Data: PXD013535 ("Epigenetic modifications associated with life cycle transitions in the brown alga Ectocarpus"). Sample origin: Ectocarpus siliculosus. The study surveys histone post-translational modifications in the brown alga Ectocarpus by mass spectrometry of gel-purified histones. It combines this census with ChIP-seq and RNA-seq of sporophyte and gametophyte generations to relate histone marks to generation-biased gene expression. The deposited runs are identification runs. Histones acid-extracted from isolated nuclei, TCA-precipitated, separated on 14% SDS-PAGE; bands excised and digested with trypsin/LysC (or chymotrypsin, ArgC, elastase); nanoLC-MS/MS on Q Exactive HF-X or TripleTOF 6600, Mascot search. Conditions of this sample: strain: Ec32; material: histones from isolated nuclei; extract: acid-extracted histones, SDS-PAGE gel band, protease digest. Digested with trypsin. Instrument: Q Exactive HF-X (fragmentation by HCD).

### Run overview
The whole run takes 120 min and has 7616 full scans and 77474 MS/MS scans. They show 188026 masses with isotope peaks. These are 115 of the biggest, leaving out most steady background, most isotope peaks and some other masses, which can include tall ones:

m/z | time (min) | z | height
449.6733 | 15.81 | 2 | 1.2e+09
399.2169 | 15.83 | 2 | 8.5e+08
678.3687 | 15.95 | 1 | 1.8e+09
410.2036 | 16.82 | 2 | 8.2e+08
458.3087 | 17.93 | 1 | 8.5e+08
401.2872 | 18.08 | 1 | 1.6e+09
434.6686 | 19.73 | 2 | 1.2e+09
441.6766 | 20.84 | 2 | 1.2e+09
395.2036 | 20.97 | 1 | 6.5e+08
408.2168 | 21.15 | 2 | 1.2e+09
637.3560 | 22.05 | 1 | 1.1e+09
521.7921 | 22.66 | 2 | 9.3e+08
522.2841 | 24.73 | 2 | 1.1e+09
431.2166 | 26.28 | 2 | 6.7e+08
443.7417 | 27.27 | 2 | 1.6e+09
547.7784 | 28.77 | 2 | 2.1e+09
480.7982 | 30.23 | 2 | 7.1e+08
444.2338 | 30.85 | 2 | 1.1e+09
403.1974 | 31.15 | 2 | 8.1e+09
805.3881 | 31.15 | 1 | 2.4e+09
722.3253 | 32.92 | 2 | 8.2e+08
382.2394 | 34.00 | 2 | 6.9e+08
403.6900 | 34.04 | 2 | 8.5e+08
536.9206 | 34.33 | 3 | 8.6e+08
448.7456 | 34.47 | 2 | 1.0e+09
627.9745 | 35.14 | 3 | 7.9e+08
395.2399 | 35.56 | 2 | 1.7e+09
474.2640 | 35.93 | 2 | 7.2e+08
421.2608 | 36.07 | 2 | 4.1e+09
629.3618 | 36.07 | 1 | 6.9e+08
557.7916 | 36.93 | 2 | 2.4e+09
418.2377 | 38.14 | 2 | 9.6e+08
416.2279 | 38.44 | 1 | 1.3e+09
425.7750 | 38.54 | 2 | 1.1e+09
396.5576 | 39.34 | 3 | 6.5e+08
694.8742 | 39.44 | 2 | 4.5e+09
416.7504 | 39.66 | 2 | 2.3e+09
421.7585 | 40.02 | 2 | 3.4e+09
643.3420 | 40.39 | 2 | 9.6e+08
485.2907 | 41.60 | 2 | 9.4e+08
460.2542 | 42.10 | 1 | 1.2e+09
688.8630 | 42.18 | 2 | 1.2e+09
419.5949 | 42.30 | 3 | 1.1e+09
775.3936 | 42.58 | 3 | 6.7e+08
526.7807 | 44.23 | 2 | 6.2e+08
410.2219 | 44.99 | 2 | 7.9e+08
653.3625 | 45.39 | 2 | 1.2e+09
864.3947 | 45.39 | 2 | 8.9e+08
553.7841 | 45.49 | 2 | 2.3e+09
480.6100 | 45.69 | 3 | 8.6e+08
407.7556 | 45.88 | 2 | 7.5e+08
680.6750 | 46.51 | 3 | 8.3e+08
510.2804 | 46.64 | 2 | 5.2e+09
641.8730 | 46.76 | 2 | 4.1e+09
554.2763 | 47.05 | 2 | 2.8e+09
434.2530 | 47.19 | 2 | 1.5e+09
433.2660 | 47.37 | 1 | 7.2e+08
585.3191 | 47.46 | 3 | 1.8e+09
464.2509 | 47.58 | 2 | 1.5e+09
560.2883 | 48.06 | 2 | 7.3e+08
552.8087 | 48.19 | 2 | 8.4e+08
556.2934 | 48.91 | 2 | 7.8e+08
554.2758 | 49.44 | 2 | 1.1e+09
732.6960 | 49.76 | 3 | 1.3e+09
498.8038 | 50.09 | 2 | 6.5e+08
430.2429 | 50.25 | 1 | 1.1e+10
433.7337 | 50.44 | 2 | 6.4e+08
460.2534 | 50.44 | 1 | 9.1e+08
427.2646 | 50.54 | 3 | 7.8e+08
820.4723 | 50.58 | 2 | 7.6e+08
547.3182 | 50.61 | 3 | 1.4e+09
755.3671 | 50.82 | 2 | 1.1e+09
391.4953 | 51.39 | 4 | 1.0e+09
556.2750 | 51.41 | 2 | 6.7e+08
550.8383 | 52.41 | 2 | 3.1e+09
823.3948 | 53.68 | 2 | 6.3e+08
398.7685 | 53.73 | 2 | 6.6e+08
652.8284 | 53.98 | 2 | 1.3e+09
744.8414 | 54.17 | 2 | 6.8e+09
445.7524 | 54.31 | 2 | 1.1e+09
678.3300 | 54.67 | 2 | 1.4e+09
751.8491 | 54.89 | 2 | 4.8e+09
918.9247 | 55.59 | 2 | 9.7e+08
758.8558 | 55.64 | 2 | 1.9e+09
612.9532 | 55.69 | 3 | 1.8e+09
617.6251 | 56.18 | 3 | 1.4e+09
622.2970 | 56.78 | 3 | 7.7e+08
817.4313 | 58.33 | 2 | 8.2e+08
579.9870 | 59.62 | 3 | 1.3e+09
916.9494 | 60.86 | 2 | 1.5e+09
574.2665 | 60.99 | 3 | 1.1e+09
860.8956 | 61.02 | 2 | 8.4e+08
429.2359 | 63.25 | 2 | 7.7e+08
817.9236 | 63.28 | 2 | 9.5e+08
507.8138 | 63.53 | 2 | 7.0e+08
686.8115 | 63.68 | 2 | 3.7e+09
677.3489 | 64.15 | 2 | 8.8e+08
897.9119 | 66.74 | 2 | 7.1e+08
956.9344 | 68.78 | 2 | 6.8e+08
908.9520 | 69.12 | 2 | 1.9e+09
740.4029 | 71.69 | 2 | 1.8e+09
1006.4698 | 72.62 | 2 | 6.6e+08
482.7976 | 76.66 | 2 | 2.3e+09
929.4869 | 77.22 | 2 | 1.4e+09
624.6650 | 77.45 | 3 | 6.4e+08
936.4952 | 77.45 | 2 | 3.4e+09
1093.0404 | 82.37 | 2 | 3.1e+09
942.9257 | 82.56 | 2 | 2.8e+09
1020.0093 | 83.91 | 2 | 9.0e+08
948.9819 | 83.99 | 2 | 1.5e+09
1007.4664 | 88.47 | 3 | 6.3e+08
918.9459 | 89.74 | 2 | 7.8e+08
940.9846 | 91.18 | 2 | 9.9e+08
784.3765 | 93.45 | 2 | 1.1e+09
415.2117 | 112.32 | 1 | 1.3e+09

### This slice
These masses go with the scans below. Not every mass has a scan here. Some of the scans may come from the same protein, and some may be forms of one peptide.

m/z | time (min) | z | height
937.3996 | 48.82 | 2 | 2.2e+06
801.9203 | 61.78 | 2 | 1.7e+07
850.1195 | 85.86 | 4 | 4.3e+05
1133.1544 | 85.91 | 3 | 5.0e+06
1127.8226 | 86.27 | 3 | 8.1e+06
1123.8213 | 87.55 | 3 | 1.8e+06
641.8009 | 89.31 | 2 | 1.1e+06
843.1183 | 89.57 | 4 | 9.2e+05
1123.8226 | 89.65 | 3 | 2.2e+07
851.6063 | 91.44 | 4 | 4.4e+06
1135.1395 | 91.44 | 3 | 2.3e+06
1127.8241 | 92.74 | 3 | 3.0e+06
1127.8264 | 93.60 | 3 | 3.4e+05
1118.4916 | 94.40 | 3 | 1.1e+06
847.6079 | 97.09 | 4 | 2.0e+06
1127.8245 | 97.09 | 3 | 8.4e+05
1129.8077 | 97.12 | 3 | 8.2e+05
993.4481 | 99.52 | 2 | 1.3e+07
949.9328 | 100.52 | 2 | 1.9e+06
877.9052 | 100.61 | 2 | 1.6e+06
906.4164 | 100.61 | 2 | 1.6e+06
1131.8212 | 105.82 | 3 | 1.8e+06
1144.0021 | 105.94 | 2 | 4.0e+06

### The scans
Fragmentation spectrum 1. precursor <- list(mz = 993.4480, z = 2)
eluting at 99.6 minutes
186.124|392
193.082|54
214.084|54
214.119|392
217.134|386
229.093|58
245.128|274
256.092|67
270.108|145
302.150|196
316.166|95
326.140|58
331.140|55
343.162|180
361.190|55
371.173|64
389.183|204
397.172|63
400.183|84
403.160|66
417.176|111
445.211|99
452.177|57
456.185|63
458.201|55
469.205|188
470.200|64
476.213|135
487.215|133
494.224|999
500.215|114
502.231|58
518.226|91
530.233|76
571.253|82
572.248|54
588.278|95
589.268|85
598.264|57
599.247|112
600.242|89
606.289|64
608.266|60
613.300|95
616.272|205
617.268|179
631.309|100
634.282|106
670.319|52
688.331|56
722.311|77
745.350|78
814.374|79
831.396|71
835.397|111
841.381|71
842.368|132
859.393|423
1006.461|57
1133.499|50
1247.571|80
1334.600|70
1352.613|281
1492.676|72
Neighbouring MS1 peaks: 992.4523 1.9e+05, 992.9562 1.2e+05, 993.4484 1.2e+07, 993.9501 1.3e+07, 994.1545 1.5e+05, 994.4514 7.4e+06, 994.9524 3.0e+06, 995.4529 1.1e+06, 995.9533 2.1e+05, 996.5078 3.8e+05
Matched peaks: {"193.08": "y2 +SS", "397.17": "y4 +FG", "494.22": "y5 +P", "608.27": "y6 +N", "722.31": "y8 +GG", "835.40": "y9 +L", "1352.61": "y14", "214.12": "b2 +NV", "343.16": "b3 +E", "400.18": "b4 +G", "487.22": "b5 +S", "634.28": "b6 +F", "1492.68": "b15", "476.21": "y5-H2O", "1334.60": "y14-H2O", "469.21": "b5-H2O", "616.27": "b6-H2O", "1133.50": "b11-H2O", "186.12": "a2", "606.29": "a6", "217.13": "internal-FP-CO", "229.09": "internal-GGN", "245.13": "internal-FP", "270.11": "internal-PGD", "302.15": "internal-FPG", "389.18": "internal-GSFP", "417.18": "internal-FPGD", "518.23": "internal-PGDFT", "631.31": "internal-PGDFTL"}
Match: NVEGSFPGDFTLGGNPFGSS (0.99)
Source protein: Light harvesting complex protein (LHCP48, D8LNK6)

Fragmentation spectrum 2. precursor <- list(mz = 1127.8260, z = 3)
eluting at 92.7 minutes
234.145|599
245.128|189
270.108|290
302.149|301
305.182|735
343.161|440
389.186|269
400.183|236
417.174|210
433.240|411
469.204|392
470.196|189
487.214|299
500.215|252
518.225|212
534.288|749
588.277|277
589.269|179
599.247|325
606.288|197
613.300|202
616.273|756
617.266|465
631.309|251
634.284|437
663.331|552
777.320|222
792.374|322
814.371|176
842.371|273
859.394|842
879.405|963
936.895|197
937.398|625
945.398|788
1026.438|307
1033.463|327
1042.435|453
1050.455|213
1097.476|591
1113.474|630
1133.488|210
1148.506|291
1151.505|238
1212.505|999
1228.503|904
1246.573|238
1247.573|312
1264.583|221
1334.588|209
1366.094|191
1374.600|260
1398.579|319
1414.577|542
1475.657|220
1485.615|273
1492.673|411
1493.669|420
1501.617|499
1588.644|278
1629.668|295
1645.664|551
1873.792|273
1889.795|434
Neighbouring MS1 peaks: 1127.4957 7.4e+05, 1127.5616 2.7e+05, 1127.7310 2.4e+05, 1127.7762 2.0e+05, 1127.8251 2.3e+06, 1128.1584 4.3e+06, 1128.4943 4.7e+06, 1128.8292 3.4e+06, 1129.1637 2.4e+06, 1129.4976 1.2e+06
Relative to scan 1, this peptide measures about 1395.57 Da heavier. Recurring here: scan 1's b3, b4, b5, b6 and b15. Moved by the same mass: scan 1's y2 to 1588.64 (y14 here), y5 to 1889.80 (y17 here).
Matched peaks: {"234.15": "y2 +SK", "305.18": "y3 +A", "433.24": "y4 +Q", "534.29": "y5 +T", "663.33": "y6 +E", "792.37": "y7 +E", "879.41": "y8 +S", "1042.44": "y9 +M[Dioxidation]", "1113.47": "y10 +A", "1228.50": "y11 +D", "1414.58": "y12 +W", "1501.62": "y13 +S", "1588.64": "y14 +S", "1645.66": "y15 +G", "1889.80": "y17 +PF", "945.40": "y17++", "1374.60": "y26++", "343.16": "b3 +NVE", "400.18": "b4 +G", "487.21": "b5 +S", "634.28": "b6 +F", "1050.46": "b10", "1151.51": "b11 +T", "1264.58": "b12 +L", "1492.67": "b15 +GGN", "469.20": "b5-H2O", "616.27": "b6-H2O", "1133.49": "b11-H2O", "1246.57": "b12-H2O", "1475.66": "b15-NH3", "606.29": "a6", "245.13": "internal-FP", "270.11": "internal-PGD", "302.15": "internal-FPG", "417.17": "internal-FPGD", "518.23": "internal-PGDFT", "631.31": "internal-PGDFTL", "1247.57": "b12-H2O isotope", "1493.67": "b15 isotope"}
Match: NVEGSFPGDFTLGGNPFGSSWDAM[Dioxidation]SEETQASK (0.90)
Source protein: Light harvesting complex protein (LHCP48, D8LNK6)

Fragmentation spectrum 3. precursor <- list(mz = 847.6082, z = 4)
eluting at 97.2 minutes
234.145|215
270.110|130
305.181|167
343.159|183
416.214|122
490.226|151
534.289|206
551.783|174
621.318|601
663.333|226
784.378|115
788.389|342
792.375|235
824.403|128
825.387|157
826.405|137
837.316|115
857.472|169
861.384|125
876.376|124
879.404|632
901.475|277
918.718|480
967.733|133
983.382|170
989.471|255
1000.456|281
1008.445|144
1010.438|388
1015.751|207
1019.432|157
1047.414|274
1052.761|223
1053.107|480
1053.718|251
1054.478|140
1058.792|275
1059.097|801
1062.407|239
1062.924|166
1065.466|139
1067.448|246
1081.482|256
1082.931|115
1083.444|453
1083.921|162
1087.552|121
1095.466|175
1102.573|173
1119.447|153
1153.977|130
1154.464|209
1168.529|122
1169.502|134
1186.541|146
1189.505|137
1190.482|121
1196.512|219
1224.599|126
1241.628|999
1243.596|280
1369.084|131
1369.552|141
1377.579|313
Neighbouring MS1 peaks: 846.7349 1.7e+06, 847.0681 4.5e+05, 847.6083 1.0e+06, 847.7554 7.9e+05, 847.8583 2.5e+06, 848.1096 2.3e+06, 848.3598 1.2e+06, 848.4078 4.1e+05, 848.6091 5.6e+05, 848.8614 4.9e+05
Matched peaks: {"234.15": "y2 +SK", "305.18": "y3 +A", "534.29": "y5 +TQ", "663.33": "y6 +E", "792.38": "y7 +E", "879.40": "y8 +S", "1010.44": "y9 +M", "1081.48": "y10 +A", "1062.41": "y20++", "1169.50": "y22++ +TL", "1377.58": "y26++", "343.16": "b3 +NVE", "416.21": "y4-NH3", "861.38": "y8-H2O", "270.11": "internal-PGD"}
Match: NVEGSFPGDFTLGGNPFGSSWDAMSEETQASK plus a calcium ion in place of two protons (+37.947 Da), site not determined (0.40)
Source protein: Light harvesting complex protein (LHCP48, D8LNK6), if the peptide is right

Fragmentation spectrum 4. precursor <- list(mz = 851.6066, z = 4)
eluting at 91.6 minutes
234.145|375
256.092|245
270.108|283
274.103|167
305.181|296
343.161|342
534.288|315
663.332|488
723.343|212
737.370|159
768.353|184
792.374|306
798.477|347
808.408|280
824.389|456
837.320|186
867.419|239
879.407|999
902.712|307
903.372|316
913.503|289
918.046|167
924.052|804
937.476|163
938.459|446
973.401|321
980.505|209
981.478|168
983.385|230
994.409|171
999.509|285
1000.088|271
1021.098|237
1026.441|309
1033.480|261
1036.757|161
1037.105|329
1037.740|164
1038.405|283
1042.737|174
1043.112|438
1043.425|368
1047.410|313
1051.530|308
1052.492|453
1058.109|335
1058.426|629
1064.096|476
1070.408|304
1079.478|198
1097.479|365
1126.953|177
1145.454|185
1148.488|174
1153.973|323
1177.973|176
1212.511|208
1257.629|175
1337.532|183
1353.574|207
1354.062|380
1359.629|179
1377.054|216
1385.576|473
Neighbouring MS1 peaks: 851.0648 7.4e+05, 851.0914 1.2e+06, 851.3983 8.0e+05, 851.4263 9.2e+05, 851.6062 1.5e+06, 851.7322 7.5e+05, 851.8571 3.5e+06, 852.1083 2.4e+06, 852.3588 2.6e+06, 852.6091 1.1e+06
Matched peaks: no assignments
Match: unassigned

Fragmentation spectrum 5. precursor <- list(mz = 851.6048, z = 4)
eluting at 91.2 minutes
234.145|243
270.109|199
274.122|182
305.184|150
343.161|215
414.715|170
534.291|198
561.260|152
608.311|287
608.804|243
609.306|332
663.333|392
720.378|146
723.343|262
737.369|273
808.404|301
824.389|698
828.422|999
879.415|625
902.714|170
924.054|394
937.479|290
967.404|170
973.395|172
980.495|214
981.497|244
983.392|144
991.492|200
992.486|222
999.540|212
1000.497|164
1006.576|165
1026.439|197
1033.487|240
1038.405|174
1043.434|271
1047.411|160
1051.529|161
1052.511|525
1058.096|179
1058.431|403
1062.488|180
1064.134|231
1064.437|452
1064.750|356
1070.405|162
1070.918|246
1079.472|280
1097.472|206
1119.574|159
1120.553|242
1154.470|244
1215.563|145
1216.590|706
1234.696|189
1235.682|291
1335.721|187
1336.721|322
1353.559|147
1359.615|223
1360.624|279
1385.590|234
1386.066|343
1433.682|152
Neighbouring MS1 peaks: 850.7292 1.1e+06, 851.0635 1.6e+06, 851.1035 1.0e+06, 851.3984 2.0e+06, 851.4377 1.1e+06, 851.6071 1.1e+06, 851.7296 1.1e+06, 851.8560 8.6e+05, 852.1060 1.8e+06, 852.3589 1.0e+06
Matched peaks: {"234.15": "y2 +SK", "305.18": "y3 +A", "534.29": "y5 +TQ", "663.33": "y6 +E", "879.42": "y8 +SE", "1026.44": "y9 +M[Oxidation]", "1097.47": "y10 +A", "1070.41": "y20++", "1385.59": "y26++", "343.16": "b3 +NVE", "1033.49": "y10-CH4SO", "1079.47": "y10-H2O", "1360.62": "b14-H2O"}
Match: NVEGSFPGDFTLGGNPFGSSWDAM[Oxidation]SEETQASK with a calcium ion in place of two protons (+37.947 Da) (unlocalised) (0.40)
Source protein: Light harvesting complex protein (LHCP48, D8LNK6), if the peptide is right

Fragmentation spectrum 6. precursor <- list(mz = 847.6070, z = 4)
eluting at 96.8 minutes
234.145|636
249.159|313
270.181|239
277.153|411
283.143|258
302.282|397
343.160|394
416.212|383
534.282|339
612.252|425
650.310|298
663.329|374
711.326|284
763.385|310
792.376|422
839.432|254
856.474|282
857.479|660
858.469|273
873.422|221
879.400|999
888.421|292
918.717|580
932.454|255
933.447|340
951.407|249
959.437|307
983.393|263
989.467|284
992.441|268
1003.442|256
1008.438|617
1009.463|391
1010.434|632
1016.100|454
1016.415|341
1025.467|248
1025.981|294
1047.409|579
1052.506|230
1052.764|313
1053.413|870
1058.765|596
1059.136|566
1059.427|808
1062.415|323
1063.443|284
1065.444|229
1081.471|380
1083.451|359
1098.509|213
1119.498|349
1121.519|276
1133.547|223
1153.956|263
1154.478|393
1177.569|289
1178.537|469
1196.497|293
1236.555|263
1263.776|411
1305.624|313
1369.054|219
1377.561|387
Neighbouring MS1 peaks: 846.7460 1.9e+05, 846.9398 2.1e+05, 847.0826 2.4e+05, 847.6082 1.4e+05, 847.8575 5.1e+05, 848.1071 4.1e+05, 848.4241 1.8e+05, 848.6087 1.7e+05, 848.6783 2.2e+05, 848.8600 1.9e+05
Matched peaks: {"234.15": "y2 +SK", "534.28": "y5 +TQA", "663.33": "y6 +E", "792.38": "y7 +E", "879.40": "y8 +S", "1010.43": "y9 +M", "1081.47": "y10 +A", "1062.42": "y20++", "1377.56": "y26++", "343.16": "b3 +NVE", "416.21": "y4-NH3", "992.44": "y9-H2O", "1053.41": "y20-H2O++", "1369.05": "y26-NH3++"}
Match: NVEGSFPGDFTLGGNPFGSSWDAMSEETQASK, carrying a calcium ion in place of two protons (+37.947 Da) at an undetermined site (0.40)
Source protein: Light harvesting complex protein (LHCP48, D8LNK6), if the peptide is right

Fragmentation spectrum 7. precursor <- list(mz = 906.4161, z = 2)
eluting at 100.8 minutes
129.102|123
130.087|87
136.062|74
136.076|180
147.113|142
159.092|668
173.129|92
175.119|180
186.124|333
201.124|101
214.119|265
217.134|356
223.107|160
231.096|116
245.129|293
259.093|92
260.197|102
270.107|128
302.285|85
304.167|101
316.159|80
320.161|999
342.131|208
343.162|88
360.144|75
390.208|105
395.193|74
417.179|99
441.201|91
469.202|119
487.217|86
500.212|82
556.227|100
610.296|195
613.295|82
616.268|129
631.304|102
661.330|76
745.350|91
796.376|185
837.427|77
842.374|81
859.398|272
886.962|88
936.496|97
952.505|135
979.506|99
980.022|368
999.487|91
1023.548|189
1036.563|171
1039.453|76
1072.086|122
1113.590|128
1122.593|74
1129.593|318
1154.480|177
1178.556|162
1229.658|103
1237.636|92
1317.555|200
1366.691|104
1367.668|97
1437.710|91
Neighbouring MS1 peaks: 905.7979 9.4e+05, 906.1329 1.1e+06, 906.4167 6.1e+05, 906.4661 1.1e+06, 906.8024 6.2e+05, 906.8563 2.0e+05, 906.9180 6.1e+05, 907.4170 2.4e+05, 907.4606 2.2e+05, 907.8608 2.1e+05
Against scan 1, the neutral mass is about 174.06 Da lighter. Recurring here: that scan's b2, b3 and b5. Shifted by that mass: scan 1's y4 to 223.11 (y2 here), y5 to 320.16 (y3 here), y9 to 661.33 (y7 here), y14 to 1178.56 (y12 here).
Matched peaks: {"223.11": "y2 +FG", "320.16": "y3 +P", "661.33": "y7", "1178.56": "y12", "214.12": "b2 +NV", "343.16": "b3 +E", "487.22": "b5 +GS", "417.18": "y4-NH3", "745.35": "y8-NH3", "469.20": "b5-H2O", "616.27": "b6-H2O", "186.12": "a2", "270.11": "internal-PGD"}
Match: NVEGSFPGDFTLGGNPFG (0.90)
Source protein: Light harvesting complex protein (LHCP48, D8LNK6)

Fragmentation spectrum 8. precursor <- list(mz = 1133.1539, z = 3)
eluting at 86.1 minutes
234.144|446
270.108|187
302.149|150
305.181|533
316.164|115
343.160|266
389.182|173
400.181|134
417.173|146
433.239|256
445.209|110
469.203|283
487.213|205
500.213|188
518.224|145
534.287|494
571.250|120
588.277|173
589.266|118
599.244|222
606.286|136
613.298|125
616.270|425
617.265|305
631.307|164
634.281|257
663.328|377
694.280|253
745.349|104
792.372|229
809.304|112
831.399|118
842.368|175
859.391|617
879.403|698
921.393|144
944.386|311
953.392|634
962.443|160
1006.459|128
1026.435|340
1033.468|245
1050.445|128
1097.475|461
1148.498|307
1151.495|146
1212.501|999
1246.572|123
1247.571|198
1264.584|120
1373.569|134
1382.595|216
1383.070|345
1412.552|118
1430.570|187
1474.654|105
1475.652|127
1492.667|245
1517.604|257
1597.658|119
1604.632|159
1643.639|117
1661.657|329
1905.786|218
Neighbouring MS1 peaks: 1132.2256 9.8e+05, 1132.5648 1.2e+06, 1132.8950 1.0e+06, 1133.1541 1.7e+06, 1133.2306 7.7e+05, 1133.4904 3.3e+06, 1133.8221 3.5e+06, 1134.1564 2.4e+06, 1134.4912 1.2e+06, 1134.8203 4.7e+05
Relative to scan 2, this peptide measures about 15.98 Da heavier. The peaks in common include that scan's b15, y2, y3, y4, y5, y6, y7 and y8. Shifted by that mass: scan 2's y12 to 1430.57, y13 to 1517.60, y14 to 1604.63, y15 to 1661.66, y17 to 1905.79.
Matched peaks: {"234.14": "y2 +SK", "305.18": "y3 +A", "433.24": "y4 +Q", "534.29": "y5 +T", "663.33": "y6 +E", "792.37": "y7 +E", "879.40": "y8 +S", "1026.44": "y9 +M[Oxidation]", "1097.48": "y10 +A", "1212.50": "y11 +D", "1430.57": "y12 +W[Dioxidation]", "1517.60": "y13 +S", "1604.63": "y14 +S", "1661.66": "y15 +G", "1905.79": "y17 +PF", "953.39": "y17++", "1382.60": "y26++", "343.16": "b3 +NVE", "400.18": "b4 +G", "487.21": "b5 +S", "634.28": "b6 +F", "1050.45": "b10", "1151.50": "b11 +T", "1264.58": "b12 +L", "1492.67": "b15 +GGN", "962.44": "y9-CH4SO", "1148.50": "y11-CH4SO", "1412.55": "y12-H2O", "1597.66": "y15-CH4SO", "1643.64": "y15-H2O", "921.39": "y17-CH4SO++", "944.39": "y17-H2O++", "1373.57": "y26-H2O++", "469.20": "b5-H2O", "616.27": "b6-H2O", "1246.57": "b12-H2O", "1474.65": "b15-H2O", "1475.65": "b15-NH3", "606.29": "a6", "270.11": "internal-PGD", "302.15": "internal-FPG", "389.18": "internal-GSFP", "417.17": "internal-FPGD", "518.22": "internal-PGDFT", "631.31": "internal-PGDFTL", "694.28": "internal-PFGSSW[Dioxidation]"}
Match: NVEGSFPGDFTLGGNPFGSSW[Dioxidation]DAM[Oxidation]SEETQASK (0.90)
Source protein: Light harvesting complex protein (LHCP48, D8LNK6)

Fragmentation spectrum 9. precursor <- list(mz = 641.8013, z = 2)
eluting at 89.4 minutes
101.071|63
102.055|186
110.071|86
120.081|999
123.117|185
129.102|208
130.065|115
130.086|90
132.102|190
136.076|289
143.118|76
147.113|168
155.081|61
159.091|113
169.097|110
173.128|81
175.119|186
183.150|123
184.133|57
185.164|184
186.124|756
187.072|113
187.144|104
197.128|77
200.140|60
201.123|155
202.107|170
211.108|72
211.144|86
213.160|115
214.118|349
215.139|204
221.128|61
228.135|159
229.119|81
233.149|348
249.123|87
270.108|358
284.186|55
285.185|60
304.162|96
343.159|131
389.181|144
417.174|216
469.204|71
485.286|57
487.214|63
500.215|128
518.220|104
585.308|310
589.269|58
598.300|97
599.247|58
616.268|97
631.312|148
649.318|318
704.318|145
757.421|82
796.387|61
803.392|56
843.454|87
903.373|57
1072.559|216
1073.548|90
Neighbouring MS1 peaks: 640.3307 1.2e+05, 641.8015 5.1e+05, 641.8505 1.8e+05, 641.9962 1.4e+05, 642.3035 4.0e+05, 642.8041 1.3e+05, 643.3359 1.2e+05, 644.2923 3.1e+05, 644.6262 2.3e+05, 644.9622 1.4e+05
Compared with scan 7, the neutral mass is about 529.23 Da lighter. Shared peaks include that scan's b2, b3 and b5. Moved by the same mass: scan 7's y7 to 132.10 (y1 here), y12 to 649.32 (y6 here).
Matched peaks: {"132.10": "y1 +L", "233.15": "y2 +T", "649.32": "y6", "796.39": "y7 +F", "214.12": "b2 +NV", "343.16": "b3 +E", "487.21": "b5 +GS", "215.14": "y2-H2O", "631.31": "y6-H2O", "469.20": "b5-H2O", "616.27": "b6-H2O", "186.12": "a2", "270.11": "internal-PGD", "389.18": "internal-GSFP", "417.17": "internal-FPGD", "518.22": "internal-PGDFT", "102.06": "imm E", "120.08": "imm F"}
Match: NVEGSFPGDFTL (0.99)
Source protein: Light harvesting complex protein (LHCP48, D8LNK6)

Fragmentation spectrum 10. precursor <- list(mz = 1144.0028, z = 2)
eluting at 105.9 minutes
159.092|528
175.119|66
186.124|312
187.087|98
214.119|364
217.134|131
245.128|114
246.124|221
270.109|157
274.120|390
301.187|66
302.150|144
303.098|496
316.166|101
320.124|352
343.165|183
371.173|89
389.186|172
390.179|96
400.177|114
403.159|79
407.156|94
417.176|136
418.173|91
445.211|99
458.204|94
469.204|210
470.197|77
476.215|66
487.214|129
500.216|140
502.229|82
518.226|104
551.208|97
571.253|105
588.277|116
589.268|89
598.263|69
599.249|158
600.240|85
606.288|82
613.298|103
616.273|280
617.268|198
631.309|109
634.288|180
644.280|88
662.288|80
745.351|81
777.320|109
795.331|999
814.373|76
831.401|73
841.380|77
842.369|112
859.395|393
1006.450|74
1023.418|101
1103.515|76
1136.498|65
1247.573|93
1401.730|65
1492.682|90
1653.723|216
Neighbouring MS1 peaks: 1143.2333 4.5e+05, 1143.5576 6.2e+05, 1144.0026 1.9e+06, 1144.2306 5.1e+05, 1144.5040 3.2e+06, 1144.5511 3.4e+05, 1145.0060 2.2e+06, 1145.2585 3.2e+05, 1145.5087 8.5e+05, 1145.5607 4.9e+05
Compared with scan 1, this peptide measures about 301.11 Da heavier. The peaks in common include scan 1's b2, b3, b4, b5, b6 and b15. Shifted by that mass: scan 1's y5 to 795.33 (y7 here), y8 to 1023.42 (y10 here), y9 to 1136.50 (y11 here), y14 to 1653.72 (y16 here).
Matched peaks: {"320.12": "y2 +WD", "407.16": "y3 +S", "551.21": "y5 +GS", "795.33": "y7 +PF", "1023.42": "y10 +GGN", "1136.50": "y11 +L", "1653.72": "y16", "214.12": "b2 +NV", "343.17": "b3 +E", "400.18": "b4 +G", "487.21": "b5 +S", "634.29": "b6 +F", "1492.68": "b15", "777.32": "y7-H2O", "469.20": "b5-H2O", "616.27": "b6-H2O", "617.27": "b6-NH3", "1247.57": "b12-NH3", "186.12": "a2", "606.29": "a6", "217.13": "internal-FP-CO", "245.13": "internal-FP", "246.12": "internal-SW-CO", "270.11": "internal-PGD", "274.12": "internal-SW", "302.15": "internal-FPG", "417.18": "internal-FPGD", "418.17": "internal-GSSW", "476.22": "internal-PFGSS", "518.23": "internal-PGDFT", "631.31": "internal-PGDFTL", "159.09": "imm W"}
Match: NVEGSFPGDFTLGGNPFGSSWD (0.99)
Source protein: Light harvesting complex protein (LHCP48, D8LNK6)

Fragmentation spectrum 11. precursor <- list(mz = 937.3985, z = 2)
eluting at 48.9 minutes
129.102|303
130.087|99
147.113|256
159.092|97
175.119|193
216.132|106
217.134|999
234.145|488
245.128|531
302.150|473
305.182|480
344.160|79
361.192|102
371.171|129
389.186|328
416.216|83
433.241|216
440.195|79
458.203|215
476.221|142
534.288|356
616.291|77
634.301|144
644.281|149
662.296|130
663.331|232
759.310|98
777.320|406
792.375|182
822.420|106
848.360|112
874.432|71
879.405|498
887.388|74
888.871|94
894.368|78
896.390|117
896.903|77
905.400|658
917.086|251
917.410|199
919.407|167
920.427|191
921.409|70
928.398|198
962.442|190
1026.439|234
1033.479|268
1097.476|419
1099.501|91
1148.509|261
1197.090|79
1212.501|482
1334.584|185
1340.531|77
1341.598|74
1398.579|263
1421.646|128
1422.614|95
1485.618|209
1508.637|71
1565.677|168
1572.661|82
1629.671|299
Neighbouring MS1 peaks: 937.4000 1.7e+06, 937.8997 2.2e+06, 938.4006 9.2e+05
Against scan 8, the neutral mass is about 1523.66 Da lighter. The peaks in common include that scan's y4, y5, y6, y7, y8, y9, y10 and y11.
Matched peaks: {"147.11": "y1 +K", "234.15": "y2 +S", "305.18": "y3 +A", "433.24": "y4 +Q", "534.29": "y5 +T", "663.33": "y6 +E", "792.38": "y7 +E", "879.41": "y8 +S", "1026.44": "y9 +M[Oxidation]", "1097.48": "y10 +A", "1212.50": "y11 +D", "1398.58": "y12 +W", "1485.62": "y13 +S", "1572.66": "y14 +S", "1629.67": "y15 +G", "888.87": "y16++ +F", "245.13": "b2 +PF", "302.15": "b3 +G", "389.19": "b4 +S", "662.30": "b6 +SW", "777.32": "b7 +D", "848.36": "b8 +A", "129.10": "y1-H2O", "130.09": "y1-NH3", "216.13": "y2-H2O", "416.22": "y4-NH3", "962.44": "y9-CH4SO", "1033.48": "y10-CH4SO", "1148.51": "y11-CH4SO", "1334.58": "y12-CH4SO", "1565.68": "y15-CH4SO", "371.17": "b4-H2O", "458.20": "b5-H2O", "644.28": "b6-H2O", "759.31": "b7-H2O", "217.13": "a2", "634.30": "a6", "905.40": "precursor-CH4SO++", "928.40": "precursor-H2O++", "159.09": "imm W"}
Match: PFGSSWDAM[Oxidation]SEETQASK (0.99)
Source protein: Light harvesting complex protein (LHCP48, D8LNK6)

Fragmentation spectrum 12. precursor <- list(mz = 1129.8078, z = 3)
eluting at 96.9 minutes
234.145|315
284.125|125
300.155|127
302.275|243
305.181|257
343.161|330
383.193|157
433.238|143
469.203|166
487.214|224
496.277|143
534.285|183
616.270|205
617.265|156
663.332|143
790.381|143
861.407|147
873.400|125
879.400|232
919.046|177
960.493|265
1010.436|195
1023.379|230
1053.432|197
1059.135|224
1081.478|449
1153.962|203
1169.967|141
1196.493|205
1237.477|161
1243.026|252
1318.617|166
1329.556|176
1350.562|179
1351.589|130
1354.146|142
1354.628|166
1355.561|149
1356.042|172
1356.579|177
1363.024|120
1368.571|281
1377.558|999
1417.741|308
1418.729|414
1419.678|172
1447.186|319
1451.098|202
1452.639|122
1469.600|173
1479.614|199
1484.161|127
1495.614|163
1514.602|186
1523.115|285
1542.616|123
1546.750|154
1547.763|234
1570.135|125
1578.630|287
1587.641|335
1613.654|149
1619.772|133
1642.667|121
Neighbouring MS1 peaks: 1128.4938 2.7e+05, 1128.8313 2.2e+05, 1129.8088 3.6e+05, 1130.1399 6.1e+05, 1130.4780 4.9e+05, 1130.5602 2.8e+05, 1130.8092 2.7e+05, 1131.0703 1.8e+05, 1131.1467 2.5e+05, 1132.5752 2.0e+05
Matched peaks: {"234.15": "y2 +SK", "305.18": "y3 +A", "433.24": "y4 +Q", "534.29": "y5 +T", "663.33": "y6 +E", "879.40": "y8 +SE", "1010.44": "y9 +M", "1081.48": "y10 +A", "1196.49": "y11 +D", "1469.60": "y13 +SW", "1613.65": "y15 +GS", "1377.56": "y26++", "1451.10": "y27++ +F", "1523.12": "y29++ +GS", "1587.64": "y30++ +E", "343.16": "b3 +NVE", "487.21": "b5 +GS", "861.41": "y8-H2O", "1368.57": "y26-H2O++", "1514.60": "y29-NH3++", "1578.63": "y30-H2O++", "469.20": "b5-H2O", "616.27": "b6-H2O", "617.27": "b6-NH3"}
Match: NVEGSFPGDFTLGGNPFGSSWDAMSEETQASK and a calcium ion in place of two protons (+37.947 Da), position not fixed by the fragments (0.40)
Source protein: Light harvesting complex protein (LHCP48, D8LNK6), if the peptide is right

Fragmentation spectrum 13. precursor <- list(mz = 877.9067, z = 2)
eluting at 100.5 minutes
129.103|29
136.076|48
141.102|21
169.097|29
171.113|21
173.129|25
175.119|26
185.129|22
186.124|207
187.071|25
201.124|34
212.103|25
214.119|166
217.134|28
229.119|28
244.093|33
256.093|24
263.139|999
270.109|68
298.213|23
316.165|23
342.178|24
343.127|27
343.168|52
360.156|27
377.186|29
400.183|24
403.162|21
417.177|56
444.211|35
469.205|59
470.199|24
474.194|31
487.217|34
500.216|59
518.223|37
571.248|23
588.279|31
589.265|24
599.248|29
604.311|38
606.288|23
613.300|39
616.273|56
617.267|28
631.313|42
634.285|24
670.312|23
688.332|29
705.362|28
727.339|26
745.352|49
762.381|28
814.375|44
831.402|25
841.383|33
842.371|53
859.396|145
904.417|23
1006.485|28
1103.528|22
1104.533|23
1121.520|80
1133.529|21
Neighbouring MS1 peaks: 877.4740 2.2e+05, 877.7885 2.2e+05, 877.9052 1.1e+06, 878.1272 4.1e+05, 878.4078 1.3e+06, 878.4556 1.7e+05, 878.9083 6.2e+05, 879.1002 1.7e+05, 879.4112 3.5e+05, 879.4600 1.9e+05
Against scan 7, the neutral mass is about 57.02 Da lighter. The two peak together, so the shorter may have broken off the longer in the ion source. Recurring here: scan 7's b2, b3 and b5. Moved by the same mass: scan 7's y3 to 263.14 (y2 here), y7 to 604.31 (y6 here), y12 to 1121.52 (y11 here).
Matched peaks: {"263.14": "y2 +PF", "377.19": "y3 +N", "604.31": "y6 +LGG", "705.36": "y7 +T", "1121.52": "y11", "214.12": "b2 +NV", "343.17": "b3 +E", "400.18": "b4 +G", "487.22": "b5 +S", "634.29": "b6 +F", "360.16": "y3-NH3", "417.18": "y4-NH3", "474.19": "y5-NH3", "688.33": "y7-NH3", "1103.53": "y11-H2O", "469.21": "b5-H2O", "616.27": "b6-H2O", "617.27": "b6-NH3", "186.12": "a2", "606.29": "a6", "171.11": "internal-LG", "187.07": "internal-EG", "201.12": "internal-VE-CO", "212.10": "internal-NP", "229.12": "internal-VE", "270.11": "internal-PGD", "342.18": "internal-LGGN", "518.22": "internal-PGDFT", "631.31": "internal-PGDFTL", "1104.53": "y11-H2O isotope"}
Match: NVEGSFPGDFTLGGNPF (0.99)
Source protein: Light harvesting complex protein (LHCP48, D8LNK6)

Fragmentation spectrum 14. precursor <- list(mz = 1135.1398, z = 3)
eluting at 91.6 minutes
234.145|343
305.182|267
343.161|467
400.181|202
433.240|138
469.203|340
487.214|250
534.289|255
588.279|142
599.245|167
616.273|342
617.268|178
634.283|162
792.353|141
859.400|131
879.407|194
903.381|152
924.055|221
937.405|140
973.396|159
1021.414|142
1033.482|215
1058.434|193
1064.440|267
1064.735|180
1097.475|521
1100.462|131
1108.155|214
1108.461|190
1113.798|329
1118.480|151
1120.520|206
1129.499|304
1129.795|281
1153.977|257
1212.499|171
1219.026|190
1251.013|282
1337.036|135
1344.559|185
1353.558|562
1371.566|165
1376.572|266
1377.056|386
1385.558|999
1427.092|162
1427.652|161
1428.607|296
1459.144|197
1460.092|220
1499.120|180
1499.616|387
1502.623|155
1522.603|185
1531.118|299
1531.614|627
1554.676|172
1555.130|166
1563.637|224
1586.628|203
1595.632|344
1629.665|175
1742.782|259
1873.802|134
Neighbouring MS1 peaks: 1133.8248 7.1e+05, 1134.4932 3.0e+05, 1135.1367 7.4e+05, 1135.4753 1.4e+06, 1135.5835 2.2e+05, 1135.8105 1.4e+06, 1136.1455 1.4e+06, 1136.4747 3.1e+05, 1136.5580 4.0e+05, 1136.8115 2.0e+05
Matched peaks: no assignments
Match: none found

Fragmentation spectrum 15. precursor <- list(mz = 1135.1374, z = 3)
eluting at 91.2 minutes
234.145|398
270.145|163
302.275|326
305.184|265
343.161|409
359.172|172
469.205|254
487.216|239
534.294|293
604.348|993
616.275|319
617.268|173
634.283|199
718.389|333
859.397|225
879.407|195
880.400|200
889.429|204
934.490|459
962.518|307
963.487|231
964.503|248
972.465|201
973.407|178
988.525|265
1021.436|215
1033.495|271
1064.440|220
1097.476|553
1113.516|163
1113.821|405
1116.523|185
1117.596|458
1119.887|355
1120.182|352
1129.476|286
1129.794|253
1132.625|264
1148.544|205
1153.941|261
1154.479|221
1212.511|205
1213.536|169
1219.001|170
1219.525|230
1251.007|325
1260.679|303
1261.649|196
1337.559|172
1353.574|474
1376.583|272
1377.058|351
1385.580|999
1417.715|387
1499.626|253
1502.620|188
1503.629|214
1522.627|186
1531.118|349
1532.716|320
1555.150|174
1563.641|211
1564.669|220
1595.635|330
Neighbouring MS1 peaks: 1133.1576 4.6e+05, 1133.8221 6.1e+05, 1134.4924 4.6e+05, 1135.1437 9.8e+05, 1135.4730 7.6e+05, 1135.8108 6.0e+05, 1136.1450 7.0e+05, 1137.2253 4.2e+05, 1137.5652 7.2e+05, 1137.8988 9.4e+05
Matched peaks: {"234.15": "y2 +SK", "305.18": "y3 +A", "534.29": "y5 +TQ", "879.41": "y8 +SEE", "1097.48": "y10 +AM[Oxidation]", "1212.51": "y11 +D", "1385.58": "y26++", "1502.62": "y28++ +SF", "1531.12": "y29++ +G", "1595.64": "y30++ +E", "343.16": "b3 +NVE", "487.22": "b5 +GS", "634.28": "b6 +F", "1353.57": "y26-CH4SO++", "1376.58": "y26-H2O++", "1377.06": "y26-NH3++", "1522.63": "y29-NH3++", "469.21": "b5-H2O", "616.28": "b6-H2O", "617.27": "b6-NH3", "1129.48": "precursor-NH3+++", "359.17": "internal-NPF"}
Match: NVEGSFPGDFTLGGNPFGSSWDAM[Oxidation]SEETQASK plus a calcium ion in place of two protons (+37.947 Da), site not determined (0.40)
Source protein: Light harvesting complex protein (LHCP48, D8LNK6), if the peptide is right

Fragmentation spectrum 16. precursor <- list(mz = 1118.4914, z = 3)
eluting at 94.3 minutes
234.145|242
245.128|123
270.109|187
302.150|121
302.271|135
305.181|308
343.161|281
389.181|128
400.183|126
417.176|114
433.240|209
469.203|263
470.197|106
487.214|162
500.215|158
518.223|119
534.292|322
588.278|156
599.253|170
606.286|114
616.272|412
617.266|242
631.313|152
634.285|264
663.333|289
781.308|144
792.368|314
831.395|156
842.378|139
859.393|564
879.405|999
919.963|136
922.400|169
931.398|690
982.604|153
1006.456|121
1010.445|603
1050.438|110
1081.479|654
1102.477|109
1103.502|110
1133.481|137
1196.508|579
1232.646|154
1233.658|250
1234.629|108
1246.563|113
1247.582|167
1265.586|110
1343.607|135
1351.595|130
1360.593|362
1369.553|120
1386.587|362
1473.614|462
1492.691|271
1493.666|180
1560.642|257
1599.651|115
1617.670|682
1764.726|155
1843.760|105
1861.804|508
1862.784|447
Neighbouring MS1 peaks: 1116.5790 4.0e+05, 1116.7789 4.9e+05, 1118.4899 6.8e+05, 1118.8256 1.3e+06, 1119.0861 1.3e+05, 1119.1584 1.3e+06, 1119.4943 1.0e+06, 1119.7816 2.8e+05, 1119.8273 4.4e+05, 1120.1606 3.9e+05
Against scan 2, the neutral mass is about 28.00 Da lighter. The peaks in common include that scan's b6, y2, y3, y4, y5, y6, y7 and y8. Moved by the same mass: scan 2's y12 to 1386.59, y13 to 1473.61, y14 to 1560.64, y15 to 1617.67, y17 to 1861.80.
Matched peaks: {"234.15": "y2 +SK", "305.18": "y3 +A", "433.24": "y4 +Q", "534.29": "y5 +T", "663.33": "y6 +E", "792.37": "y7 +E", "879.41": "y8 +S", "1010.45": "y9 +M", "1081.48": "y10 +A", "1196.51": "y11 +D", "1386.59": "y12 +W[Trp->Kynurenin]", "1473.61": "y13 +S", "1560.64": "y14 +S", "1617.67": "y15 +G", "1764.73": "y16 +F", "1861.80": "y17 +P", "931.40": "y17++", "1360.59": "y26++", "343.16": "b3 +NVE", "400.18": "b4 +G", "487.21": "b5 +S", "634.29": "b6 +F", "1369.55": "y12-NH3", "1599.65": "y15-H2O", "922.40": "y17-H2O++", "1351.60": "y26-H2O++", "469.20": "b5-H2O", "616.27": "b6-H2O", "1133.48": "b11-H2O", "1246.56": "b12-H2O", "606.29": "a6", "245.13": "internal-FP", "270.11": "internal-PGD", "302.15": "internal-FPG", "389.18": "internal-GSFP", "417.18": "internal-FPGD", "518.22": "internal-PGDFT", "631.31": "internal-PGDFTL"}
Match: NVEGSFPGDFTLGGNPFGSSW[Trp->Kynurenin]DAMSEETQASK (0.90)
Source protein: Light harvesting complex protein (LHCP48, D8LNK6)

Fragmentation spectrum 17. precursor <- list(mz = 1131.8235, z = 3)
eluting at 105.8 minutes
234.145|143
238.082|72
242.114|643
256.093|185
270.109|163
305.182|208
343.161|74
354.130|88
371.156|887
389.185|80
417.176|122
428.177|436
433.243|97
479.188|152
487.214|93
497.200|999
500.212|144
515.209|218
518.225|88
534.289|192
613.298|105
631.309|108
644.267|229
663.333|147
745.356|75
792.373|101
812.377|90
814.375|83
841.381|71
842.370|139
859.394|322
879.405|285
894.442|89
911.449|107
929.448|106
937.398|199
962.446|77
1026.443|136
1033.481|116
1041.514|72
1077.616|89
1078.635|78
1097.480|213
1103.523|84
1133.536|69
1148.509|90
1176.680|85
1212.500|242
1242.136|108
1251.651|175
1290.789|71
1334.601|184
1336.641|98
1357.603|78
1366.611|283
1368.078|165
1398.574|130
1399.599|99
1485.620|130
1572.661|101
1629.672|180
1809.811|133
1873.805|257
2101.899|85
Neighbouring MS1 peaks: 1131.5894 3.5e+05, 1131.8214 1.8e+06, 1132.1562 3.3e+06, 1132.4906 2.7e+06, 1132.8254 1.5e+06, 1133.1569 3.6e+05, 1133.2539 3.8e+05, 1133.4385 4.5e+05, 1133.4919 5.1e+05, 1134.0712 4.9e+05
Relative to scan 8, this peptide measures about 3.99 Da lighter. The peaks in common include that scan's y4, y5, y6, y7, y8, y9, y10 and y11.
Matched peaks: {"234.15": "y2 +SK", "305.18": "y3 +A", "433.24": "y4 +Q", "534.29": "y5 +T", "663.33": "y6 +E", "792.37": "y7 +E", "879.41": "y8 +S", "1026.44": "y9 +M[Oxidation]", "1097.48": "y10 +A", "1212.50": "y11 +D", "1398.57": "y12 +W", "1485.62": "y13 +S", "1572.66": "y14 +S", "1629.67": "y15 +G", "1873.81": "y17 +PF", "937.40": "y17++", "2101.90": "y20 +GGN", "1366.61": "y26++", "242.11": "b2 +[Formyl]-NV", "371.16": "b3 +E", "428.18": "b4 +G", "515.21": "b5 +S", "962.45": "y9-CH4SO", "1033.48": "y10-CH4SO", "1148.51": "y11-CH4SO", "1334.60": "y26-CH4SO++", "1357.60": "y26-H2O++", "354.13": "b3-NH3", "497.20": "b5-H2O", "644.27": "b6-H2O", "343.16": "a3", "487.21": "a5", "270.11": "internal-PGD", "389.19": "internal-GSFP", "417.18": "internal-FPGD", "518.23": "internal-PGDFT", "631.31": "internal-PGDFTL"}
Match: [Formyl]-NVEGSFPGDFTLGGNPFGSSWDAM[Oxidation]SEETQASK (0.90)
Source protein: Light harvesting complex protein (LHCP48, D8LNK6)

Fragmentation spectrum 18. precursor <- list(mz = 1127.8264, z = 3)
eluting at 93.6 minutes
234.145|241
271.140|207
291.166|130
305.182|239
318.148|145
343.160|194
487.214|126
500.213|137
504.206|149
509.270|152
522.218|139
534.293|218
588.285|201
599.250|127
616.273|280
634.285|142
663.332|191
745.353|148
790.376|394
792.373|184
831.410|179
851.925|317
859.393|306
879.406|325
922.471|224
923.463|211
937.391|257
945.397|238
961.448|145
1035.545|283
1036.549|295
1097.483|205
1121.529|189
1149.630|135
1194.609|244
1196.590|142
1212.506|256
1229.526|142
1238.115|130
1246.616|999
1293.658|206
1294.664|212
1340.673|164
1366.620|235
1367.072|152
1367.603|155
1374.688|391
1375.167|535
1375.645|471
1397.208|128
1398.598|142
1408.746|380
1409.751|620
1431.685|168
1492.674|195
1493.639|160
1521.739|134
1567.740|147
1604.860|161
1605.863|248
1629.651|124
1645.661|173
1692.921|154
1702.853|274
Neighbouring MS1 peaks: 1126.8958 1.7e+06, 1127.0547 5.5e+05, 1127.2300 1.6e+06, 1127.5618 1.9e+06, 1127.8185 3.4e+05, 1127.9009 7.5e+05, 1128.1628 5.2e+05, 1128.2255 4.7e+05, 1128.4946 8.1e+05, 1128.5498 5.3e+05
Matched peaks: {"234.15": "y2 +SK", "305.18": "y3 +A", "534.29": "y5 +TQ", "663.33": "y6 +E", "792.37": "y7 +E", "879.41": "y8 +S", "1645.66": "y15", "945.40": "y17++ +PF", "343.16": "b3 +NVE", "487.21": "b5 +GS", "634.29": "b6 +F", "1492.67": "b15", "616.27": "b6-H2O"}
Match: NVEGSFPGDFTLGGNPFGSSWDAM[Dioxidation]SEETQASK (0.25); or NVEGSFPGDFTLGGNPFGSSW[Dioxidation]DAMSEETQASK (0.15)
Source protein: Light harvesting complex protein (LHCP48, D8LNK6), if the peptide is right

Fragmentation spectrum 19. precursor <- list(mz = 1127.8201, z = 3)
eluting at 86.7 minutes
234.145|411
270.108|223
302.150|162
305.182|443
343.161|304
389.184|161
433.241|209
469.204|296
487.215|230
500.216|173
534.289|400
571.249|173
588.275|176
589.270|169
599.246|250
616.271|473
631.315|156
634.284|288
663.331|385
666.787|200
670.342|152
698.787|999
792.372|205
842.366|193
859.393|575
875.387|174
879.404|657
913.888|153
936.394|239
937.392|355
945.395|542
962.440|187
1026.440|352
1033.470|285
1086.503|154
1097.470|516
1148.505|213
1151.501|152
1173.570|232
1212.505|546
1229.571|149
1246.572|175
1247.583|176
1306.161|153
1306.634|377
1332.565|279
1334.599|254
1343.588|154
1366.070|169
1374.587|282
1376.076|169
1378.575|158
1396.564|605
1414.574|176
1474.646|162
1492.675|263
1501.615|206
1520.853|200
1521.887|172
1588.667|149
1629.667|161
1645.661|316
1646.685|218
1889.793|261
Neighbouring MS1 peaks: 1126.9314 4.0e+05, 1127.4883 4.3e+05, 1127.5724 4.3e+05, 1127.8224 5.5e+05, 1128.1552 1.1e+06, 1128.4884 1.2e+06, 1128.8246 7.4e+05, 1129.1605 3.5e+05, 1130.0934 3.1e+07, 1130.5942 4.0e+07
Compared with scan 17, the neutral mass is about 12.01 Da lighter. Recurring here: scan 17's y4, y5, y6, y7, y8, y9, y10 and y11.
Matched peaks: {"234.15": "y2 +SK", "305.18": "y3 +A", "433.24": "y4 +Q", "534.29": "y5 +T", "663.33": "y6 +E", "792.37": "y7 +E", "879.40": "y8 +S", "1026.44": "y9 +M[Oxidation]", "1097.47": "y10 +A", "1212.51": "y11 +D", "1414.57": "y12 +W[Oxidation]", "1501.62": "y13 +S", "1645.66": "y15 +GS", "1889.79": "y17 +PF", "945.40": "y17++", "1374.59": "y26++", "343.16": "b3 +NVE", "487.22": "b5 +GS", "634.28": "b6 +F", "1151.50": "b11", "1492.68": "b15", "962.44": "y9-CH4SO", "1148.51": "y11-CH4SO", "1396.56": "y12-H2O", "698.79": "y12-H2O++", "936.39": "y17-H2O++", "1366.07": "y26-NH3++", "469.20": "b5-H2O", "616.27": "b6-H2O", "1246.57": "b12-H2O", "1474.65": "b15-H2O", "270.11": "internal-PGD", "302.15": "internal-FPG", "389.18": "internal-GSFP", "1247.58": "b12-H2O isotope"}
Match: NVEGSFPGDFTLGGNPFGSSW[Oxidation]DAM[Oxidation]SEETQASK (0.90)
Source protein: Light harvesting complex protein (LHCP48, D8LNK6)

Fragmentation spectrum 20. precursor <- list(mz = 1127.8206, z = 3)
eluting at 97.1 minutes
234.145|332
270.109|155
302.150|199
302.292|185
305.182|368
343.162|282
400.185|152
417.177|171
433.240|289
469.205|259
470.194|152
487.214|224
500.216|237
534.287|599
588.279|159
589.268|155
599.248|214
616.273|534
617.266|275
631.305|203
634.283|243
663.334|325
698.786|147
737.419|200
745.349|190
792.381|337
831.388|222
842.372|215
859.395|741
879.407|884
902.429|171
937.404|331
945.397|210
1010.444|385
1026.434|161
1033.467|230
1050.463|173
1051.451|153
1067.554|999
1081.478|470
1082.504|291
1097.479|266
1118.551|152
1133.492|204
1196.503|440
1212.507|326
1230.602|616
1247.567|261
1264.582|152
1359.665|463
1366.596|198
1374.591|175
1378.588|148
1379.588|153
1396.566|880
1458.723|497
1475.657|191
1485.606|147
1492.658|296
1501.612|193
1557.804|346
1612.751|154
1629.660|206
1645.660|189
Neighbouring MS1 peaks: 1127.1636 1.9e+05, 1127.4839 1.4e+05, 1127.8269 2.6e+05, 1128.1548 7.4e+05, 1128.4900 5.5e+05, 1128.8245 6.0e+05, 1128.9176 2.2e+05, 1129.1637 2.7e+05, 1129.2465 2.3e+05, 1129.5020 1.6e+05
The same precursor as scan 2, but 4 min later. A modification may sit on another residue here, which would move the fragments between the two sites. Recurring here: that scan's y5, y6, y7, y8, y13, y15, y17++ and y26++.
Matched peaks: {"234.15": "y2 +SK", "305.18": "y3 +A", "433.24": "y4 +Q", "534.29": "y5 +T", "663.33": "y6 +E", "792.38": "y7 +E", "879.41": "y8 +S", "1010.44": "y9 +M", "1081.48": "y10 +A", "1196.50": "y11 +D", "1501.61": "y13 +SW[Dioxidation]", "1645.66": "y15 +GS", "945.40": "y17++ +PF", "1374.59": "y26++", "343.16": "b3 +NVE", "400.19": "b4 +G", "487.21": "b5 +S", "634.28": "b6 +F", "1050.46": "b10", "1264.58": "b12 +TL", "1492.66": "b15 +GGN", "1396.57": "y12-H2O", "698.79": "y12-H2O++", "469.21": "b5-H2O", "470.19": "b5-NH3", "616.27": "b6-H2O", "1133.49": "b11-H2O", "1247.57": "b12-NH3", "1475.66": "b15-NH3", "270.11": "internal-PGD", "302.15": "internal-FPG", "417.18": "internal-FPGD", "631.31": "internal-PGDFTL"}
Match: NVEGSFPGDFTLGGNPFGSSW[Dioxidation]DAMSEETQASK (0.85)
Source protein: Light harvesting complex protein (LHCP48, D8LNK6)

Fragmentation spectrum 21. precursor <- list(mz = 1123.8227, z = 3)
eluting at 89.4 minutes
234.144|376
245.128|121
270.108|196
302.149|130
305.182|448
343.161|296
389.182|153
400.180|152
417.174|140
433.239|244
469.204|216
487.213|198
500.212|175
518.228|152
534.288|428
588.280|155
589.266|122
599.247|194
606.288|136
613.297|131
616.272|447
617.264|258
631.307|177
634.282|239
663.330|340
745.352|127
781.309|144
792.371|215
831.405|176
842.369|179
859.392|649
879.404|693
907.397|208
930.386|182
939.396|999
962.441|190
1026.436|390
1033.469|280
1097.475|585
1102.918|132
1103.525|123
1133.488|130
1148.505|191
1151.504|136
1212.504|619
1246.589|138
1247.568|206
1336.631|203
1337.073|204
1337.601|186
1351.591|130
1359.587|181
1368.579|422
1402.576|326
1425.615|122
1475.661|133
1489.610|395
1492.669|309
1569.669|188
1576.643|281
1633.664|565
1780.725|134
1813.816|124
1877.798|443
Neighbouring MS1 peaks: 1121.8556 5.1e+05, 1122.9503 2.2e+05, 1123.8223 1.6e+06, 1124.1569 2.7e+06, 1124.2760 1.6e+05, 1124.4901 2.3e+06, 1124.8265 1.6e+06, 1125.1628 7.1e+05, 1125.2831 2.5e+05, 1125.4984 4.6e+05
Against scan 19, the neutral mass is about 11.99 Da lighter. The peaks in common include scan 19's y4, y5, y6, y7, y8, y9, y10 and y11. Shifted by that mass, divided by the ion's charge: scan 19's y12 to 1402.58, y13 to 1489.61, y15 to 1633.66, y17 to 1877.80, y17++ to 939.40.
Matched peaks: {"234.14": "y2 +SK", "305.18": "y3 +A", "433.24": "y4 +Q", "534.29": "y5 +T", "663.33": "y6 +E", "792.37": "y7 +E", "879.40": "y8 +S", "1026.44": "y9 +M[Oxidation]", "1097.48": "y10 +A", "1212.50": "y11 +D", "1402.58": "y12 +W[Trp->Kynurenin]", "1489.61": "y13 +S", "1576.64": "y14 +S", "1633.66": "y15 +G", "1780.73": "y16 +F", "1877.80": "y17 +P", "939.40": "y17++", "1368.58": "y26++", "343.16": "b3 +NVE", "400.18": "b4 +G", "487.21": "b5 +S", "634.28": "b6 +F", "1151.50": "b11", "1492.67": "b15", "962.44": "y9-CH4SO", "1148.51": "y11-CH4SO", "1425.62": "y13-CH4SO", "907.40": "y17-CH4SO++", "930.39": "y17-H2O++", "1359.59": "y26-H2O++", "1569.67": "y30-H2O++", "469.20": "b5-H2O", "616.27": "b6-H2O", "1133.49": "b11-H2O", "606.29": "a6", "245.13": "internal-FP", "270.11": "internal-PGD", "302.15": "internal-FPG", "389.18": "internal-GSFP", "417.17": "internal-FPGD", "518.23": "internal-PGDFT", "631.31": "internal-PGDFTL"}
Match: NVEGSFPGDFTLGGNPFGSSW[Trp->Kynurenin]DAM[Oxidation]SEETQASK (0.90)
Source protein: Light harvesting complex protein (LHCP48, D8LNK6)

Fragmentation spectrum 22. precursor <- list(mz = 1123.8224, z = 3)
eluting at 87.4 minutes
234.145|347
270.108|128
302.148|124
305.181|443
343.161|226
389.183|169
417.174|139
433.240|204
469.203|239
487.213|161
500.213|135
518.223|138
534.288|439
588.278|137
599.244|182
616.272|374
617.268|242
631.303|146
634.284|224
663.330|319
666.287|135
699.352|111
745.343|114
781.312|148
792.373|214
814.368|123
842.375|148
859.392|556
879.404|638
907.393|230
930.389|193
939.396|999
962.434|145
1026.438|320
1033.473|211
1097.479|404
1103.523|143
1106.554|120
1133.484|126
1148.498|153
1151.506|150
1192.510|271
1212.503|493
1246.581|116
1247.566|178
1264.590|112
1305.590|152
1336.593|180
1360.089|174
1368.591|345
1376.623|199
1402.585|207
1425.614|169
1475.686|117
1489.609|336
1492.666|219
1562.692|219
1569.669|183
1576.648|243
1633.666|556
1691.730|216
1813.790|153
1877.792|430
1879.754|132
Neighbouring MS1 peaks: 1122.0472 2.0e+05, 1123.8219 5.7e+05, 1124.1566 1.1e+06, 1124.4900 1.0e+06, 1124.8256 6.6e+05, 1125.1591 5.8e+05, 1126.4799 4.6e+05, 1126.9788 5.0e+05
The same precursor as scan 21, but 2 min earlier. The peaks in common include scan 21's y11, y12, y13, y14, y15, y17, y17++ and y26++.
Matched peaks: {"234.15": "y2 +SK", "305.18": "y3 +A", "433.24": "y4 +Q", "534.29": "y5 +T", "663.33": "y6 +E", "792.37": "y7 +E", "879.40": "y8 +S", "1026.44": "y9 +M[Oxidation]", "1097.48": "y10 +A", "1212.50": "y11 +D", "1402.59": "y12 +W[Trp->Kynurenin]", "1489.61": "y13 +S", "1576.65": "y14 +S", "1633.67": "y15 +G", "1877.79": "y17 +PF", "939.40": "y17++", "1368.59": "y26++", "343.16": "b3 +NVE", "487.21": "b5 +GS", "634.28": "b6 +F", "1151.51": "b11", "1264.59": "b12 +L", "1492.67": "b15 +GGN", "1033.47": "y10-CH4SO", "1425.61": "y13-CH4SO", "1813.79": "y17-CH4SO", "907.39": "y17-CH4SO++", "930.39": "y17-H2O++", "1336.59": "y26-CH4SO++", "1360.09": "y26-NH3++", "1569.67": "y30-H2O++", "469.20": "b5-H2O", "616.27": "b6-H2O", "1133.48": "b11-H2O", "1246.58": "b12-H2O", "1247.57": "b12-NH3", "270.11": "internal-PGD", "302.15": "internal-FPG", "389.18": "internal-GSFP", "417.17": "internal-FPGD", "518.22": "internal-PGDFT", "666.29": "internal-PFGSSW[Trp->Kynurenin]"}
Match: NVEGSFPGDFTLGGNPFGSSW[Trp->Kynurenin]DAM[Oxidation]SEETQASK (0.90)
Source protein: Light harvesting complex protein (LHCP48, D8LNK6)

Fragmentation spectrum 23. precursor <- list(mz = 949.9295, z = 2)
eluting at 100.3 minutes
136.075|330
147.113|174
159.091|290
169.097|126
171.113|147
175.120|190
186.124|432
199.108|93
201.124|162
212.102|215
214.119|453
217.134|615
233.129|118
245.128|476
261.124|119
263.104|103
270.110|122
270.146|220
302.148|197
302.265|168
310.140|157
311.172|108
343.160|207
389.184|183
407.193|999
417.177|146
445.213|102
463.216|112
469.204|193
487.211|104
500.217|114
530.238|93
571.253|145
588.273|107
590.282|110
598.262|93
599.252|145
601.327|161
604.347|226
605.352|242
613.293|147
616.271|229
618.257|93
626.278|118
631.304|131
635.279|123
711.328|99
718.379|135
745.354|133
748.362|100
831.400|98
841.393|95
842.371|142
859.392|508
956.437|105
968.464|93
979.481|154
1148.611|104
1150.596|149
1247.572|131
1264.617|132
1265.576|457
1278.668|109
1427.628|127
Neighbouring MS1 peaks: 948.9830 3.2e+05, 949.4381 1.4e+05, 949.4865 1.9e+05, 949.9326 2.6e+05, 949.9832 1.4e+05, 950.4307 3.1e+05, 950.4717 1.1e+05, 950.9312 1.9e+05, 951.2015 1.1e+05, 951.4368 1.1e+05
Relative to scan 7, this peptide measures about 87.03 Da heavier. The peaks in common include that scan's b2, b3 and b5. Moved by the same mass: that scan's y2 to 310.14 (y3 here), y3 to 407.19 (y4 here), y7 to 748.36 (y8 here), y12 to 1265.58 (y13 here).
Matched peaks: {"310.14": "y3 +FGS", "407.19": "y4 +P", "635.28": "y7 +GGN", "748.36": "y8 +L", "1265.58": "y13", "214.12": "b2 +NV", "343.16": "b3 +E", "487.21": "b5 +GS", "389.18": "y4-H2O", "618.26": "y7-NH3", "831.40": "y9-H2O", "469.20": "b5-H2O", "616.27": "b6-H2O", "186.12": "a2", "270.11": "internal-PGD", "302.15": "internal-FPG", "417.18": "internal-FPGD", "631.30": "internal-PGDFTL"}
Match: NVEGSFPGDFTLGGNPFGS (0.90)
Source protein: Light harvesting complex protein (LHCP48, D8LNK6)

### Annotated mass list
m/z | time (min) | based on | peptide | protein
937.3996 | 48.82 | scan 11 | PFGSSWDAM[Oxidation]SEETQASK | LHCP48
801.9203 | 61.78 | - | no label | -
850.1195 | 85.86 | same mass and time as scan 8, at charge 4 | NVEGSFPGDFTLGGNPFGSSW[Dioxidation]DAM[Oxidation]SEETQASK | LHCP48
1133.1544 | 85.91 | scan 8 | NVEGSFPGDFTLGGNPFGSSW[Dioxidation]DAM[Oxidation]SEETQASK | LHCP48
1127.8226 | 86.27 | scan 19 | NVEGSFPGDFTLGGNPFGSSW[Oxidation]DAM[Oxidation]SEETQASK | LHCP48
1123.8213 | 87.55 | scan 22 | NVEGSFPGDFTLGGNPFGSSW[Trp->Kynurenin]DAM[Oxidation]SEETQASK | LHCP48
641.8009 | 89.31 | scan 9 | NVEGSFPGDFTL | LHCP48
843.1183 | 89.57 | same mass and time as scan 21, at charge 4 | NVEGSFPGDFTLGGNPFGSSW[Trp->Kynurenin]DAM[Oxidation]SEETQASK | LHCP48
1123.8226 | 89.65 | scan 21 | NVEGSFPGDFTLGGNPFGSSW[Trp->Kynurenin]DAM[Oxidation]SEETQASK | LHCP48
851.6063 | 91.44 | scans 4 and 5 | NVEGSFPGDFTLGGNPFGSSWDAM[Oxidation]SEETQASK + a calcium ion in place of two protons (+37.947 Da) (site open) (only a guess) | LHCP48, if the peptide is right
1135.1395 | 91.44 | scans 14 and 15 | NVEGSFPGDFTLGGNPFGSSWDAM[Oxidation]SEETQASK with a calcium ion in place of two protons (+37.947 Da) (unlocalised) (only a guess) | LHCP48, if the peptide is right
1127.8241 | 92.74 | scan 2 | NVEGSFPGDFTLGGNPFGSSWDAM[Dioxidation]SEETQASK | LHCP48
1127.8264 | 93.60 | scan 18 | NVEGSFPGDFTLGGNPFGSSWDAM[Dioxidation]SEETQASK (only a guess) | LHCP48, if the peptide is right
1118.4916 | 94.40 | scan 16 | NVEGSFPGDFTLGGNPFGSSW[Trp->Kynurenin]DAMSEETQASK | LHCP48
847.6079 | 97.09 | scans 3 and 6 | NVEGSFPGDFTLGGNPFGSSWDAMSEETQASK with a calcium ion in place of two protons (+37.947 Da) (unlocalised) (only a guess) | LHCP48, if the peptide is right
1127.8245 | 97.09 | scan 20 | NVEGSFPGDFTLGGNPFGSSW[Dioxidation]DAMSEETQASK | LHCP48
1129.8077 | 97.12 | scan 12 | NVEGSFPGDFTLGGNPFGSSWDAMSEETQASK + a calcium ion in place of two protons (+37.947 Da) (site open) (only a guess) | LHCP48, if the peptide is right
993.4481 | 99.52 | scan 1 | NVEGSFPGDFTLGGNPFGSS | LHCP48
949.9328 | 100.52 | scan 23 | NVEGSFPGDFTLGGNPFGS | LHCP48
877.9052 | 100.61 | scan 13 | NVEGSFPGDFTLGGNPF | LHCP48
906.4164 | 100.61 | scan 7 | NVEGSFPGDFTLGGNPFG | LHCP48
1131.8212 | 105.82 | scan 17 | [Formyl]-NVEGSFPGDFTLGGNPFGSSWDAM[Oxidation]SEETQASK | LHCP48
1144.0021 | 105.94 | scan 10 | NVEGSFPGDFTLGGNPFGSSWD | LHCP48

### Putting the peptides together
- Scans 1, 2, 7, 8, 9, 10, 11, 13, 16, 17, 19, 20, 21, 22 and 23: 8 peptides of Light harvesting complex protein (LHCP48, D8LNK6). These scans cover residues 145-176 of its 377 residues. Scans 3, 5, 6, 12, 15 and 18 may belong here too.